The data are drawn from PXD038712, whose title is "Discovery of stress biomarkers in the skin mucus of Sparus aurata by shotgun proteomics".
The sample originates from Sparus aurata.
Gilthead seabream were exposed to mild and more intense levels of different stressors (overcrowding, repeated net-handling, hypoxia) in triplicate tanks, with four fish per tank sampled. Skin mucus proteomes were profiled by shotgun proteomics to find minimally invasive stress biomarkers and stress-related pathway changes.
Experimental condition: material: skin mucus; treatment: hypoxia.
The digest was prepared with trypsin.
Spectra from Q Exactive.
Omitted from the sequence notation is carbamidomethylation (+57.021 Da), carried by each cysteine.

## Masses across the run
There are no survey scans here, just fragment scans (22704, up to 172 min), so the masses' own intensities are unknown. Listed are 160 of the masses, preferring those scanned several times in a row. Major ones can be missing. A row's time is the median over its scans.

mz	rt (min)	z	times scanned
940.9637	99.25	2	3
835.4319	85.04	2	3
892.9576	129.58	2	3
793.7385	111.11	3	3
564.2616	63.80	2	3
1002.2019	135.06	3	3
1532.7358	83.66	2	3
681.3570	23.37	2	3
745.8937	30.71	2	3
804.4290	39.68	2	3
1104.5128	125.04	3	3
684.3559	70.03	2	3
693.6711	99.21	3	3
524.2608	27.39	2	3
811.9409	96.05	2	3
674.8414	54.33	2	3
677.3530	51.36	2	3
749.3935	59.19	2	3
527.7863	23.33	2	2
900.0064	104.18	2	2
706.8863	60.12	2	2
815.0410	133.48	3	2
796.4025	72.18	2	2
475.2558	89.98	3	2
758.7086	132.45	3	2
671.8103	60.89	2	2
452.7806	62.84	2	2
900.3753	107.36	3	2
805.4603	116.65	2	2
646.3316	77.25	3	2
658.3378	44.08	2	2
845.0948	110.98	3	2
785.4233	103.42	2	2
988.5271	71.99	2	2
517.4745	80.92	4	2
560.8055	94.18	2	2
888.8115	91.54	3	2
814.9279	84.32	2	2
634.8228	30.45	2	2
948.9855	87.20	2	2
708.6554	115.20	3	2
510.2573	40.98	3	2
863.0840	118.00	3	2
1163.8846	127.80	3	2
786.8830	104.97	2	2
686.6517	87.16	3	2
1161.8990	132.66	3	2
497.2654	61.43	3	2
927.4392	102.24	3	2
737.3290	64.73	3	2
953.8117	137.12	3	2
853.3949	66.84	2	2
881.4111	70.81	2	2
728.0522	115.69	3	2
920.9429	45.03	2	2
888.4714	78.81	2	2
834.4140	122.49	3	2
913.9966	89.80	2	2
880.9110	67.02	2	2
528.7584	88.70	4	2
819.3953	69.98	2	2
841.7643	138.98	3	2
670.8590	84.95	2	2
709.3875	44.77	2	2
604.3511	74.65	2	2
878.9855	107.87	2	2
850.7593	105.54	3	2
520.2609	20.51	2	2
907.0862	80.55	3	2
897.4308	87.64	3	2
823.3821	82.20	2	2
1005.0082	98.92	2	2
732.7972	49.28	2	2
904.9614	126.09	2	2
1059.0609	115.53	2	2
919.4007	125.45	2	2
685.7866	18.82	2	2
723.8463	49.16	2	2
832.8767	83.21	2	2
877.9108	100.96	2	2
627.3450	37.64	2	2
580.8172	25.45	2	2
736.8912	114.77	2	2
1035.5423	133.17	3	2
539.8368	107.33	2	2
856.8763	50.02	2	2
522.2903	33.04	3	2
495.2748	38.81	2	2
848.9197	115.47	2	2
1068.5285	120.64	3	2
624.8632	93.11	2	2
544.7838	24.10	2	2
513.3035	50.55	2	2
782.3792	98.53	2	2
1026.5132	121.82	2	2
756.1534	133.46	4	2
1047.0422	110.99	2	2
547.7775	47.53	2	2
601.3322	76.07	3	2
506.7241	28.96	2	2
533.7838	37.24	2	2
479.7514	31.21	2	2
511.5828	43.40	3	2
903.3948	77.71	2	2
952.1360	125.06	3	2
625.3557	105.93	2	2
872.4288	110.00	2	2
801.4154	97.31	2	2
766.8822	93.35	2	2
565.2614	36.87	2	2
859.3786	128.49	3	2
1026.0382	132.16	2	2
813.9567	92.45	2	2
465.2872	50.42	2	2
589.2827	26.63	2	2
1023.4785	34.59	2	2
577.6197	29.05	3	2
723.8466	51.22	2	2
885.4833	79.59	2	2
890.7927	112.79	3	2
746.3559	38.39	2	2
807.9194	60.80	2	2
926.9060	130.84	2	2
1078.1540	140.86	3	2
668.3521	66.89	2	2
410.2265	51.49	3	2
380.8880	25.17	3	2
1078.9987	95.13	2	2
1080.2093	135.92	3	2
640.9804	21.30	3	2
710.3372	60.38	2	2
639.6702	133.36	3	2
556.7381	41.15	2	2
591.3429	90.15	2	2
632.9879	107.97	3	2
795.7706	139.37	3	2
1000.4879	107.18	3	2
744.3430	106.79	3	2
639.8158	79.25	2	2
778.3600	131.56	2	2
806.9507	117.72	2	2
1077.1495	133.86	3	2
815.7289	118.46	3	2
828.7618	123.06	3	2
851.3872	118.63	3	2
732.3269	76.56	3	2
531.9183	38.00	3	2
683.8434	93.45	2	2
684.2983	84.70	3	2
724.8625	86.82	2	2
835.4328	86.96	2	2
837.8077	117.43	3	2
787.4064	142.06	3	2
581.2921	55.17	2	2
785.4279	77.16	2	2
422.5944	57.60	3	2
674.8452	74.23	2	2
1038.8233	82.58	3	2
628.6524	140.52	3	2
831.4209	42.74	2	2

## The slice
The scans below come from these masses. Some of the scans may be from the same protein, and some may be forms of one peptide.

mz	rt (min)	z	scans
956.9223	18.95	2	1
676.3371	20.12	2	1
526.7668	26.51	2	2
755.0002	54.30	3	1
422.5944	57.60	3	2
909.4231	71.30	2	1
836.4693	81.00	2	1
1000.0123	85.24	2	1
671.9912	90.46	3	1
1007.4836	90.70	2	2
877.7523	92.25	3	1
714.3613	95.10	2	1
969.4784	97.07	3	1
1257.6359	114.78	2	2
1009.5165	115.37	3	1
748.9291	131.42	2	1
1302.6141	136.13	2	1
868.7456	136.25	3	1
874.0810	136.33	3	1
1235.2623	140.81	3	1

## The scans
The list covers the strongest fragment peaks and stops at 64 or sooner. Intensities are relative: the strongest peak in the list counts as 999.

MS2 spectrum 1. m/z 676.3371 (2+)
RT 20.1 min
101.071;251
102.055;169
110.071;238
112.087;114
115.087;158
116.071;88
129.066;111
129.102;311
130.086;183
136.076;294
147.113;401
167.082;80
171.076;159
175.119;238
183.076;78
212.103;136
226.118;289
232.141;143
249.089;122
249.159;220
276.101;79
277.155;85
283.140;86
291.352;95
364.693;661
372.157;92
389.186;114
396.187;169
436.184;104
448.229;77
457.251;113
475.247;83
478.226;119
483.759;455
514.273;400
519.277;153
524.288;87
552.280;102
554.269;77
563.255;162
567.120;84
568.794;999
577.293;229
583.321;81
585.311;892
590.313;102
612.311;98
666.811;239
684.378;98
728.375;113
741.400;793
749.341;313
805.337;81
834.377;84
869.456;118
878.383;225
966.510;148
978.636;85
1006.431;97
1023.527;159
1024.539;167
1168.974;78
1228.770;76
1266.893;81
Identified fragments:
175.119	y(1)
232.141	y(2)
457.251	y(4)
514.273	y(5)
585.311	y(6)
684.378	y(7)
741.400	y(8)
869.456	y(9)
966.510	y(10)
483.759	y(10)(2+)
1023.527	y(11)
568.794	y(12)(2+)
612.311	y(13)(2+)
129.066	b(2)
475.247	y(10)-17(2+)
101.071	a(2)
171.076	internal P[+15.9949]G
226.118	internal PQ
283.140	internal GPQ
396.187	internal P[+15.9949]GPQ
552.280	internal P[+15.9949]GPQGV
112.087	Imm-R-17
1024.539	y(11) 13C
Plausible peptides:
1) AGSP[+15.9949]GPQGVAGPQGR 90%
Source protein: Mucin-17-like (LOC115586445, A0A671VC17)

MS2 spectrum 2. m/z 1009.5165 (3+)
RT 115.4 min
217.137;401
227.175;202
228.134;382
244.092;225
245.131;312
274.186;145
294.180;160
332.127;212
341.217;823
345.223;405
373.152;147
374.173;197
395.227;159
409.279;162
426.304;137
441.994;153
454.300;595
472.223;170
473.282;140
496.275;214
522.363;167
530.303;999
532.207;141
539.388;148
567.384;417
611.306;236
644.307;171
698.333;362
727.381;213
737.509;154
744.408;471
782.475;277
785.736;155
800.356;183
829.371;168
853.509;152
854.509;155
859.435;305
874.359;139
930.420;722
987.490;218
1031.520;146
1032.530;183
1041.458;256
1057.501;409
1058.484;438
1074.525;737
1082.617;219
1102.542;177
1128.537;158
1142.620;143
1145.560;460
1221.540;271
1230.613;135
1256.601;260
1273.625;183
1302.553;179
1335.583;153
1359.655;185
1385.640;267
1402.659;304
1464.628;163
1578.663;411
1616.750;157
Identified fragments:
274.186	y(2)
345.223	y(3)
473.282	y(4)
530.303	y(5)
744.408	y(7)
859.435	y(8)
987.490	y(9)
1074.525	y(10)
1145.560	y(11)
1273.625	y(12)
1402.659	y(13)
227.175	b(2)
341.217	b(3)
454.300	b(4)
567.384	b(5)
782.475	b(7)
853.509	b(8)
1082.617	b(10)
727.381	y(7)-17
1057.501	y(10)-17
1128.537	y(11)-17
1256.601	y(12)-17
1385.640	y(13)-17
426.304	a(4)
539.388	a(5)
228.134	internal LN
244.092	internal QD
373.152	internal SGPM
854.509	b(8) 13C
Plausible peptides:
1) LLNLLSQAQTASGPMVEQASQDGR[+0.9840]GQAVR 90%
Source protein: Apolipoprotein A-II (apoa2, A0A671WM58)

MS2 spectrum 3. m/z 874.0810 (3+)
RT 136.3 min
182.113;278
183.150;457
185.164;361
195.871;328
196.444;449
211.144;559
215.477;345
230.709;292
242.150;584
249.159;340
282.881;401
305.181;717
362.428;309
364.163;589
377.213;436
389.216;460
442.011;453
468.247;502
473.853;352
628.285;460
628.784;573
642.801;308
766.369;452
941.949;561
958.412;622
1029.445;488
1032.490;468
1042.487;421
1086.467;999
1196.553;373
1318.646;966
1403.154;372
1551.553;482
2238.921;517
Identified fragments:
305.181	y(3)
468.247	y(4)
958.412	y(9)
1029.445	y(10)
1086.467	y(11)
628.784	y(13)(2+)
242.150	b(2)
389.216	b(3)
Plausible peptides:
1) LQFVDM[+15.9949]ATGSLGQGLGAACGMAYTGK 90%
Source protein: Transketolase (TKTL2, A0A671UQV0)

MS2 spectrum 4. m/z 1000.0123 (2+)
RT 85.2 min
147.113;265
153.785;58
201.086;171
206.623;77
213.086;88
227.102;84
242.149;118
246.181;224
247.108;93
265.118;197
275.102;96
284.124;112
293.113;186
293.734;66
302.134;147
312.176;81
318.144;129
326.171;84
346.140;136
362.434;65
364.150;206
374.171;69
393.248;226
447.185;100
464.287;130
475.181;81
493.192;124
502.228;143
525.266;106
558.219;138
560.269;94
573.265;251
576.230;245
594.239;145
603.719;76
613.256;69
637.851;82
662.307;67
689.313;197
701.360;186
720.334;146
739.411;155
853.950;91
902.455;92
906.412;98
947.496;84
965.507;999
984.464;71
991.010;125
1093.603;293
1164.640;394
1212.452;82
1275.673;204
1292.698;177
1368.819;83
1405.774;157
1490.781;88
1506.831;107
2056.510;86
Identified fragments:
147.113	y(1)
246.181	y(2)
393.248	y(3)
464.287	y(4)
739.411	y(6)
965.507	y(8)
1093.603	y(9)
1164.640	y(10)
1292.698	y(11)
1405.774	y(12)
1506.831	y(13)
853.950	y(15)(2+)
293.113	b(2)
364.150	b(3)
493.192	b(4)
594.239	b(5)
906.412	b(8)
947.496	y(8)-18
1275.673	y(11)-17
637.851	y(11)-18(2+)
275.102	b(2)-18
346.140	b(3)-18
475.181	b(4)-18
576.230	b(5)-18
689.313	b(6)-18
265.118	a(2)
991.010	precursor-18(2+)
201.086	internal AE
227.102	internal PE
242.149	internal LQ
284.124	internal AET-18
302.134	internal AET
374.171	internal PEF
502.228	internal PEFQ
573.265	internal PEFQA
720.334	internal PEFQAF
Plausible peptides:
1) EYAETLQAKPEFQAFVK 99%
Source protein: Apolipoprotein A-II (apoa2, A0A671WM58)

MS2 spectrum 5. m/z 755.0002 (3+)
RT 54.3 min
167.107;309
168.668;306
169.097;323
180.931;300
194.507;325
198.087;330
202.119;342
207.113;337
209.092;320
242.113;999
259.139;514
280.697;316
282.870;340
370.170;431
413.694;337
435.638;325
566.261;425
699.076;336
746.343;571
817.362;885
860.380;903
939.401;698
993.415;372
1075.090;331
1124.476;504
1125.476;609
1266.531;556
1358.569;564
Identified fragments:
566.261	y(6)
817.362	y(9)
1124.476	y(12)
1358.569	y(14)
242.113	b(3)
1266.531	b(13)-17
1125.476	y(12) 13C
Plausible peptides:
1) GPSQ[+0.9840]GFSSRSFSGYGGHGMSSGK 35%
2) GPSQGFSSRSFSGYGGHGMSSGK at M+1 25%
The 1 Da shift has two readings: isotope or deamidation.
Source protein: Keratin, type II cytoskeletal 8-like (LOC115583920, A0A671XHD7) (or a close relative), if the peptide is right

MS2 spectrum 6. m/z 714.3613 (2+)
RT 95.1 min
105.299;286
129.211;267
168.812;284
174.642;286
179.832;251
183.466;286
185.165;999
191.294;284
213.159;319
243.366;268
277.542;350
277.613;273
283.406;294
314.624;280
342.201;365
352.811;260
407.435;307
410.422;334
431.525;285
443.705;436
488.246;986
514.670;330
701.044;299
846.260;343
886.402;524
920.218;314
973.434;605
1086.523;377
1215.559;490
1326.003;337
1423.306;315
Identified fragments:
488.246	y(4)
886.402	y(7)
443.705	y(7)(2+)
973.434	y(8)
1086.523	y(9)
1215.559	y(10)
213.159	b(2)
342.201	b(3)
185.165	a(2)
Plausible peptides:
1) VIEISPWDPESR 90%
Source protein: DnaJ homolog subfamily C member 3 (dnajc3b, A0A671UVA5)

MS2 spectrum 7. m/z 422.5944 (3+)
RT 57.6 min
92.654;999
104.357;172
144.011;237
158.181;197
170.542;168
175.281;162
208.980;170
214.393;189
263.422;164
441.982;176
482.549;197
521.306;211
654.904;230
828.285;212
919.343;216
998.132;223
Identified fragments:
521.306	y(5)
Plausible peptides:
1) LRKIFSGAFVK 50%
Source protein: Ribosomal protein L7-like 1 (RPL7L1, A0A671TV71), if the peptide is right

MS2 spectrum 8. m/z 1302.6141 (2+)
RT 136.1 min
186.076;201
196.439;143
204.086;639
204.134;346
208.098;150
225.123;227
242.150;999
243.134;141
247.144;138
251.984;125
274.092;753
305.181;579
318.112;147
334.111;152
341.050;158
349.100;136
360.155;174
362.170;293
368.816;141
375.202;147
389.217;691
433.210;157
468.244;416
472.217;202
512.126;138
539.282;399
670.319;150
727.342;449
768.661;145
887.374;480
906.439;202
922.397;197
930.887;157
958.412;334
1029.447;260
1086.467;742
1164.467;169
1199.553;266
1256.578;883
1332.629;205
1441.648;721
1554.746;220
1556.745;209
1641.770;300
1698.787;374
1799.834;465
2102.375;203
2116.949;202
Compared with scan 3, the neutral mass is about 16.01 Da lighter. The peaks in common include that scan's b(2), b(3), y(3), y(4), y(9), y(10) and y(11).
Identified fragments:
204.134	y(2)
305.181	y(3)
468.244	y(4)
539.282	y(5)
670.319	y(6)
727.342	y(7)
887.374	y(8)
958.412	y(9)
1029.447	y(10)
1086.467	y(11)
1199.553	y(12)
1256.578	y(13)
1441.648	y(15)
1554.746	y(16)
1641.770	y(17)
1698.787	y(18)
1799.834	y(19)
2116.949	y(22)
242.150	b(2)
389.217	b(3)
906.439	b(8)
225.123	b(2)-17
247.144	internal FV
318.112	internal DMA
349.100	internal CGM
362.170	internal FVD
375.202	internal QFV
Plausible peptides:
1) LQFVDMATGSLGQGLGAACGMAYTGK 99%
Source protein: Transketolase (TKTL2, A0A671UQV0)

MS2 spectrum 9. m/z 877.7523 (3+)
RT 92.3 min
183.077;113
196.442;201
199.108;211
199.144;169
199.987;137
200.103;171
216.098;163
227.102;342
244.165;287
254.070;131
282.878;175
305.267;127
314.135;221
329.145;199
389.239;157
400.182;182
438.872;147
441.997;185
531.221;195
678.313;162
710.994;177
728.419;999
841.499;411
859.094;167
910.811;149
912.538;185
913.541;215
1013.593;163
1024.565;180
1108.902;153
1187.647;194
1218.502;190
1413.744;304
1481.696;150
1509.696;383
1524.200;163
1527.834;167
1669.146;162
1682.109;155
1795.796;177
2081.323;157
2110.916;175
Identified fragments:
389.239	y(3)
728.419	y(6)
841.499	y(7)
912.538	y(8)
1013.593	y(9)
1187.647	y(11)
1413.744	y(13)
200.103	b(2)
329.145	b(3)
400.182	b(4)
531.221	b(5)
1218.502	b(11)
183.077	b(2)-17
314.135	internal PES
913.541	y(8) 13C
Plausible peptides:
1) AQEAMSQQSQEPESSTALPELLEK 90%
Source protein: Ribosome binding protein 1a (RRBP1, A0A671YV38)

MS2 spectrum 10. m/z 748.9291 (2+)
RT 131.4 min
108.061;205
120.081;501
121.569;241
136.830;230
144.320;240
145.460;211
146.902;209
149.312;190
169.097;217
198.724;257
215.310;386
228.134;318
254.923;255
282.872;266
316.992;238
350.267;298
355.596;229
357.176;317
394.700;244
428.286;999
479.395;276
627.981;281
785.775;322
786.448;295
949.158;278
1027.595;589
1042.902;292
Identified fragments:
428.286	y(4)
786.448	y(7)
1027.595	y(9)
228.134	b(2)
357.176	b(3)
Plausible peptides:
1) LNEILQNMLPALK 90%
Source protein: Vitellogenin domain-containing protein (apobb.1, A0A671W5I3)

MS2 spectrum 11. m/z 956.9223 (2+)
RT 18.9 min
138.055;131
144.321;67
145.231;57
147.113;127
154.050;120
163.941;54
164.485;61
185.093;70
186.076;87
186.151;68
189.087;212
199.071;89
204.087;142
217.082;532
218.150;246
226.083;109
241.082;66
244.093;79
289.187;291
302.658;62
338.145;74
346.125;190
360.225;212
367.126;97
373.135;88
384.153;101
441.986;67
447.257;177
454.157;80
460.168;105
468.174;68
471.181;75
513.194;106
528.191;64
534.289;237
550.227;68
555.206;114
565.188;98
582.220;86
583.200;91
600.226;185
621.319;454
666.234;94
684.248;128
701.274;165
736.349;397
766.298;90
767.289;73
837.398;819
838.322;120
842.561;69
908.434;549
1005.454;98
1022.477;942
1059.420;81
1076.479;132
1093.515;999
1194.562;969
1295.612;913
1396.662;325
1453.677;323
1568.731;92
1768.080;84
Identified fragments:
147.113	y(1)
218.150	y(2)
289.187	y(3)
360.225	y(4)
447.257	y(5)
534.289	y(6)
621.319	y(7)
736.349	y(8)
837.398	y(9)
908.434	y(10)
1022.477	y(11)
1093.515	y(12)
1194.562	y(13)
1295.612	y(14)
1396.662	y(15)
1453.677	y(16)
217.082	b(2)
346.125	b(3)
460.168	b(4)
1005.454	y(11)-17
1076.479	y(12)-17
199.071	b(2)-18
600.226	b(6)-18
701.274	b(7)-18
1059.420	b(11)-17
189.087	a(2)
226.083	internal EN-18
244.093	internal EN
373.135	internal EEN
Plausible peptides:
1) SEENGTTTANATDSSSAAAK 99%
Source protein: RNA helicase (DDX19B, A0A671WUJ4)

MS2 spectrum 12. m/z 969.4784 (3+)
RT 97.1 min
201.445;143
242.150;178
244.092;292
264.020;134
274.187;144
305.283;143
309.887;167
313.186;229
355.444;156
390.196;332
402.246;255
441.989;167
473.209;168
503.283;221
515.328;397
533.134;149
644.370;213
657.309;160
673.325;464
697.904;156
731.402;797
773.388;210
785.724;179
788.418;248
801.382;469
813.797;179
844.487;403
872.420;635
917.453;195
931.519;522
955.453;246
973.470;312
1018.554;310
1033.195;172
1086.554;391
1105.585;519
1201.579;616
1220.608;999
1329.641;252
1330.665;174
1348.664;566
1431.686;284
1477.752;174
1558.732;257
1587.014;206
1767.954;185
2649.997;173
Identified fragments:
274.187	y(2)
402.246	y(3)
515.328	y(4)
644.370	y(5)
731.402	y(6)
844.487	y(7)
931.519	y(8)
1018.554	y(9)
1105.585	y(10)
1220.608	y(11)
1348.664	y(12)
473.209	b(4)
673.325	b(6)
801.382	b(7)
872.420	b(8)
973.470	b(9)
1086.554	b(10)
1201.579	b(11)
1329.641	b(12)
1558.732	b(14)
1330.665	y(12)-18
955.453	b(9)-18
773.388	a(7)
242.150	internal LQ
244.092	internal DQ
313.186	internal LQA
Plausible peptides:
1) SRNDSLQATLDQTQQDSSSLSELQVR 99%
Source protein: Ribosome binding protein 1a (RRBP1, A0A671YV38)

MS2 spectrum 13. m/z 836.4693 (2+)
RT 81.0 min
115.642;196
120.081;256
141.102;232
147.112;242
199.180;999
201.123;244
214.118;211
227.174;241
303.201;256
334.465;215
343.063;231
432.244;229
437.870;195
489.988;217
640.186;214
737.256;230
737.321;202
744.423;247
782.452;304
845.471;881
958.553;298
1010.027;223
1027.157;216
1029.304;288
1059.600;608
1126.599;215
Identified fragments:
147.112	y(1)
303.201	y(3)
432.244	y(4)
744.423	y(7)
845.471	y(8)
958.553	y(9)
1059.600	y(10)
227.174	b(2)
199.180	a(2)
201.123	internal TV
214.118	internal VN
Plausible peptides:
1) ILGSNQTLTVNVEGVK 99%
Source protein: 54 kDa nucleoporin (NUP54, A0A671VBZ0)

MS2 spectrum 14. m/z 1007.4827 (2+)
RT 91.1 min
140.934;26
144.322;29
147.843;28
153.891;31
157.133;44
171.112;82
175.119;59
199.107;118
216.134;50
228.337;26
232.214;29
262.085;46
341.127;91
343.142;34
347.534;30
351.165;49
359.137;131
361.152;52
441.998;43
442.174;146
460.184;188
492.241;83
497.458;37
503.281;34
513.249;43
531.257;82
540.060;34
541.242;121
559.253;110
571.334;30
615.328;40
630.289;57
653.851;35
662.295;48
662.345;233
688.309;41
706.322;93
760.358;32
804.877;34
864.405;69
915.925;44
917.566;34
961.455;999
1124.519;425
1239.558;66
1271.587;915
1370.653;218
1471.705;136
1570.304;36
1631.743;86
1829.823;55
Identified fragments:
175.119	y(1)
492.241	y(4)
662.345	y(6)
864.405	y(8)
961.455	y(9)
1124.519	y(10)
1271.587	y(11)
1370.653	y(12)
1471.705	y(13)
1631.743	y(14)
1829.823	y(16)
157.133	a(2)
171.112	internal AV
199.107	internal PT
262.085	internal TC
341.127	internal PTC-18
343.142	internal CTV-18
359.137	internal PTC
361.152	internal CTV
460.184	internal PTCT
559.253	internal PTCTV
706.322	internal PTCTVF
Plausible peptides:
1) AIPTCTVFYPSDAVSTER 99%
Source protein: Transketolase (TKTL2, A0A671UQV0)

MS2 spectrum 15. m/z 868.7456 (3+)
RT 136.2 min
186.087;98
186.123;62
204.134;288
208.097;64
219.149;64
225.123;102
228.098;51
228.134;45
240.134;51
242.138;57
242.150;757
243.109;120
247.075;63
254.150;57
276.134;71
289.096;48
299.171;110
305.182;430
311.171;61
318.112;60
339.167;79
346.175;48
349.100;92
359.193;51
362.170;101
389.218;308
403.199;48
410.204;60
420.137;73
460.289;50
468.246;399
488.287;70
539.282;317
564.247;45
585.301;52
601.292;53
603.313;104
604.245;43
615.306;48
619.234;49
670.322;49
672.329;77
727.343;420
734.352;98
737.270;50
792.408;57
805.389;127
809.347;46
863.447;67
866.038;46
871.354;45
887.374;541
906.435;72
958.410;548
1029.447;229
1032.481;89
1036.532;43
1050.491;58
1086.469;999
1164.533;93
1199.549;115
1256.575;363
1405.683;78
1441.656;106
Same neutral mass as scan 8, in a different charge state and at about the same time. Recurring here: that scan's y(7), y(8), y(9), y(10), y(11), y(12), y(13) and y(15).
Identified fragments:
204.134	y(2)
305.182	y(3)
468.246	y(4)
539.282	y(5)
670.322	y(6)
727.343	y(7)
887.374	y(8)
958.410	y(9)
1029.447	y(10)
1086.469	y(11)
1199.549	y(12)
1256.575	y(13)
1441.656	y(15)
242.150	b(2)
389.218	b(3)
488.287	b(4)
603.313	b(5)
734.352	b(6)
805.389	b(7)
906.435	b(8)
1050.491	b(10)
1405.683	b(14)
186.123	y(2)-18
225.123	b(2)-17
585.301	b(5)-18
1032.481	b(10)-18
460.289	a(4)
186.087	internal GQ
228.134	internal GLG
243.109	internal GQG
247.075	internal DM
276.134	internal QF
289.096	internal ACG
299.171	internal LGQ
318.112	internal DMA
349.100	internal CGM
359.193	internal TGSL
362.170	internal FVD
420.137	internal ACGM
Plausible peptides:
1) LQFVDMATGSLGQGLGAACGMAYTGK 99%
Source protein: Transketolase (TKTL2, A0A671UQV0)

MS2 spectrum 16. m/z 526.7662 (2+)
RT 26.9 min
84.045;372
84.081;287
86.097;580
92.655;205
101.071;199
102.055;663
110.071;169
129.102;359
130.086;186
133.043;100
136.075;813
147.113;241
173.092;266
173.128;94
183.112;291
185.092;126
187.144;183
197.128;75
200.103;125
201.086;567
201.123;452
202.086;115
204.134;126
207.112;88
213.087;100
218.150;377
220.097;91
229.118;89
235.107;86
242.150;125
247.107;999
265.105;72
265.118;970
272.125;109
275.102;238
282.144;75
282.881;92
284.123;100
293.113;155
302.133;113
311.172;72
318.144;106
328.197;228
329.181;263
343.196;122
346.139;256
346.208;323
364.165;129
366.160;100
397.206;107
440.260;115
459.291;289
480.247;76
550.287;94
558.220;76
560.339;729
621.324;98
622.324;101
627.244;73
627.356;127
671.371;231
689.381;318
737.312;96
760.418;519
Relative to scan 4, the neutral mass is about 946.49 Da lighter. Shared peaks include scan 4's b(2) and y(1). Shifted by that mass: scan 4's y(10) to 218.150 (y(2) here), y(11) to 346.208 (y(3) here), y(12) to 459.291 (y(4) here), y(13) to 560.339 (y(5) here).
Identified fragments:
147.113	y(1)
218.150	y(2)
346.208	y(3)
459.291	y(4)
560.339	y(5)
689.381	y(6)
760.418	y(7)
293.113	b(2)
129.102	y(1)-18
130.086	y(1)-17
201.123	y(2)-17
328.197	y(3)-18
329.181	y(3)-17
671.371	y(6)-18
275.102	b(2)-18
346.139	b(3)-18
102.055	a(1)
265.118	a(2)
173.092	internal AE-28
200.103	internal QA
201.086	internal AE
207.112	internal YA-28
235.107	internal YA
242.150	internal LQ
284.123	internal AET-18
302.133	internal AET
343.196	internal TLQ
84.045	Imm-E-18
84.081	Imm-K-17
86.097	Imm-L/I
101.071	Imm-Q
136.075	Imm-Y
Plausible peptides:
1) EYAETLQAK 99%
Source protein: Apolipoprotein A-II (apoa2, A0A671WM58)

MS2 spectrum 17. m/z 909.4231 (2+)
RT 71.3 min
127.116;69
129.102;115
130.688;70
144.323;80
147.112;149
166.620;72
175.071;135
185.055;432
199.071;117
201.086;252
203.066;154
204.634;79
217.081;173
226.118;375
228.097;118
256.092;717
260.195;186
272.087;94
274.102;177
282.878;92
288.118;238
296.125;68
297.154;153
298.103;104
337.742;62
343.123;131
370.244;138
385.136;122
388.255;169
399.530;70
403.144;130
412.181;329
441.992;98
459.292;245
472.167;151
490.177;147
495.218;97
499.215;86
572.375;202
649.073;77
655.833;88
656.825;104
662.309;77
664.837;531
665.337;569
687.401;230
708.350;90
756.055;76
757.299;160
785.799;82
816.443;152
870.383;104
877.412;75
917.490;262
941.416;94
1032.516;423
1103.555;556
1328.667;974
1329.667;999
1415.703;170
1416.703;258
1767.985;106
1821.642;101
Identified fragments:
147.112	y(1)
260.195	y(2)
388.255	y(3)
459.292	y(4)
572.375	y(5)
687.401	y(6)
816.443	y(7)
917.490	y(8)
1032.516	y(9)
1103.555	y(10)
1328.667	y(12)
664.837	y(12)(2+)
1415.703	y(13)
708.350	y(13)(2+)
203.066	b(2)
274.102	b(3)
403.144	b(4)
490.177	b(5)
129.102	y(1)-18
370.244	y(3)-18
655.833	y(12)-18(2+)
185.055	b(2)-18
256.092	b(3)-18
385.136	b(4)-18
472.167	b(5)-18
175.071	a(2)
199.071	internal ES-18
201.086	internal AE
217.081	internal ES
226.118	internal PQ
288.118	internal SAE
297.154	internal PQA
412.181	internal PQAD
665.337	y(12)(2+) 13C
1329.667	y(12) 13C
1416.703	y(13) 13C
Plausible peptides:
1) DSAESPQADTEDLAQLK 99%
Source protein: Ribosome binding protein 1a (RRBP1, A0A671YV38)

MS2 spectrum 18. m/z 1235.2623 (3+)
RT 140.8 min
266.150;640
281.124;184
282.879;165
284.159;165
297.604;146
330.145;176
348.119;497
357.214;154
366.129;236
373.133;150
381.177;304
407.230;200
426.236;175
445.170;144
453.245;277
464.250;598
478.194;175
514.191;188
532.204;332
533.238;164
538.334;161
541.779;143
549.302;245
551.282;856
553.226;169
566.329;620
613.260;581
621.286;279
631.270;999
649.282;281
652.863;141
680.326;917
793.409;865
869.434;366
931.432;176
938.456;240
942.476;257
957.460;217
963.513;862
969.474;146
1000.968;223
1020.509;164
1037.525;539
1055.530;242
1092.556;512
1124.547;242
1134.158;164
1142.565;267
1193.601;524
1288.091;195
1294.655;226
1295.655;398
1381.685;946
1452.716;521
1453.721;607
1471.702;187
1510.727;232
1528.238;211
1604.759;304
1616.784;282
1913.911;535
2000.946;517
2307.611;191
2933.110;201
Identified fragments:
407.230	y(3)
464.250	y(4)
551.282	y(5)
680.326	y(6)
793.409	y(7)
963.513	y(9)
1092.556	y(10)
1193.601	y(11)
1294.655	y(12)
1381.685	y(13)
1452.716	y(14)
1913.911	y(18)
957.460	y(18)(2+)
2000.946	y(19)
1000.968	y(19)(2+)
1528.238	y(30)(2+)
366.129	b(3)
649.282	b(6)
348.119	b(3)-18
445.170	b(4)-18
532.204	b(5)-18
631.270	b(6)-18
969.474	b(10)-18
621.286	a(6)
266.150	internal PSV-18
284.159	internal PSV
453.245	internal PGALN
533.238	internal PSNYA
566.329	internal PGALNL
1453.721	y(14) 13C
Plausible peptides:
1) DSYPSVPGALNLSESSVSPSNYASTTEGIIESGPYK 90%
Source protein: ADP-ribosylation factor interacting protein 1 (arfaptin 1) (ARFIP1, A0A671XL73)

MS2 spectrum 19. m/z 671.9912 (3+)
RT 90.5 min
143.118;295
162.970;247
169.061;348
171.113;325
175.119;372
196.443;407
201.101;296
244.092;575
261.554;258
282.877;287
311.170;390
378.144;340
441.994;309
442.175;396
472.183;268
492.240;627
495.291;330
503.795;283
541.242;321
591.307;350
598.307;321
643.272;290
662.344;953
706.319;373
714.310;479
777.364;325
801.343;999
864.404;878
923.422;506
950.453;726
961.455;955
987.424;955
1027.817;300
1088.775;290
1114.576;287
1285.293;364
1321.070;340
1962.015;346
Same neutral mass as scan 14, in a different charge state. Shared peaks include that scan's y(1), y(4), y(6), y(8) and y(9).
Identified fragments:
175.119	y(1)
492.240	y(4)
591.307	y(5)
662.344	y(6)
777.364	y(7)
864.404	y(8)
961.455	y(9)
706.319	internal PTCTVF
Plausible peptides:
1) AIPTCTVFYPSDAVSTER 90%
Source protein: Transketolase (TKTL2, A0A671UQV0)

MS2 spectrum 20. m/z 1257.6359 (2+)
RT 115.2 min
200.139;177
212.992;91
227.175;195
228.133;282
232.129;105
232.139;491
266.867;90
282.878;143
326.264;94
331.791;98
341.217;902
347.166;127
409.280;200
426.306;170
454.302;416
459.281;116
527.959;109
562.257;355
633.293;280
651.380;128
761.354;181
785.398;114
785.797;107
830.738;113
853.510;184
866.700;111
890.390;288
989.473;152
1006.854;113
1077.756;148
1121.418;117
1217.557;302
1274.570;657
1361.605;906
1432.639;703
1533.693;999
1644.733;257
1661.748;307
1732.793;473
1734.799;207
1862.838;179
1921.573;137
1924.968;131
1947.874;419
Compared with scan 2, the neutral mass is about 512.27 Da lighter. Recurring here: scan 2's b(2), b(3), b(4) and b(8). Moved by the same mass: that scan's y(7) to 232.139 (y(2) here), y(8) to 347.166 (y(3) here), y(10) to 562.257 (y(5) here), y(11) to 633.293 (y(6) here), y(12) to 761.354 (y(7) here).
Identified fragments:
232.139	y(2)
347.166	y(3)
562.257	y(5)
633.293	y(6)
761.354	y(7)
890.390	y(8)
989.473	y(9)
1217.557	y(11)
1274.570	y(12)
1361.605	y(13)
1432.639	y(14)
1533.693	y(15)
1661.748	y(16)
1732.793	y(17)
1947.874	y(19)
227.175	b(2)
341.217	b(3)
454.302	b(4)
853.510	b(8)
1644.733	y(16)-17
426.306	a(4)
200.139	internal LN-28
228.133	internal LN
Plausible peptides:
1) LLNLLSQAQTASGPMVEQASQDGR 99%
Source protein: Apolipoprotein A-II (apoa2, A0A671WM58)

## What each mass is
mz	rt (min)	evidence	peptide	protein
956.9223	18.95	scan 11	SEENGTTTANATDSSSAAAK	DDX19B
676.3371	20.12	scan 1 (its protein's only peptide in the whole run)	AGSP[+15.9949]GPQGVAGPQGR	Mucin-17-like (A0A671VC17) (rests on one peptide)
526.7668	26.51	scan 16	EYAETLQAK	apoa2
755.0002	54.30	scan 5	GPSQ[+0.9840]GFSSRSFSGYGGHGMSSGK (only a guess)	Keratin, type II cytoskeletal 8-like (A0A671XHD7) (or a close relative), if the peptide is right
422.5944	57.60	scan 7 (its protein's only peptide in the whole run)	LRKIFSGAFVK (uncertain)	RPL7L1, if the peptide is right (rests on one peptide)
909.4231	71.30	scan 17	DSAESPQADTEDLAQLK	RRBP1
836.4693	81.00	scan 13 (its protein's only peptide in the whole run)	ILGSNQTLTVNVEGVK	NUP54 (rests on one peptide)
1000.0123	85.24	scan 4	EYAETLQAKPEFQAFVK	apoa2
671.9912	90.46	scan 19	AIPTCTVFYPSDAVSTER	TKTL2
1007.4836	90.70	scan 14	AIPTCTVFYPSDAVSTER	TKTL2
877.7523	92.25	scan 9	AQEAMSQQSQEPESSTALPELLEK	RRBP1
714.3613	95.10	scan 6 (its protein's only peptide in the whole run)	VIEISPWDPESR	dnajc3b (rests on one peptide)
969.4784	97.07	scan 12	SRNDSLQATLDQTQQDSSSLSELQVR	RRBP1
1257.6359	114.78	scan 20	LLNLLSQAQTASGPMVEQASQDGR	apoa2
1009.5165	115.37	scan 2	LLNLLSQAQTASGPMVEQASQDGR[+0.9840]GQAVR	apoa2
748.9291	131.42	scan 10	LNEILQNMLPALK	apobb.1
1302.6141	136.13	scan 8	LQFVDMATGSLGQGLGAACGMAYTGK	TKTL2
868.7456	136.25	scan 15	LQFVDMATGSLGQGLGAACGMAYTGK	TKTL2
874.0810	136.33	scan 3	LQFVDM[+15.9949]ATGSLGQGLGAACGMAYTGK	TKTL2
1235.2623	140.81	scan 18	DSYPSVPGALNLSESSVSPSNYASTTEGIIESGPYK	ARFIP1

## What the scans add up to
- Scans 2, 4, 16 and 20: 4 peptides of Apolipoprotein A-II (apoa2, A0A671WM58). These scans cover residues 77-122 of its 176 residues.
- Scans 3, 8, 14, 15 and 19: 2 peptides of Transketolase (TKTL2, A0A671UQV0). These scans cover residues 115-140 and 443-460 of its 626 residues.
- Scans 9, 12 and 17: 3 peptides of Ribosome binding protein 1a (RRBP1, A0A671YV38). These scans cover residues 561-586, 794-817 and 1016-1032 of its 1092 residues.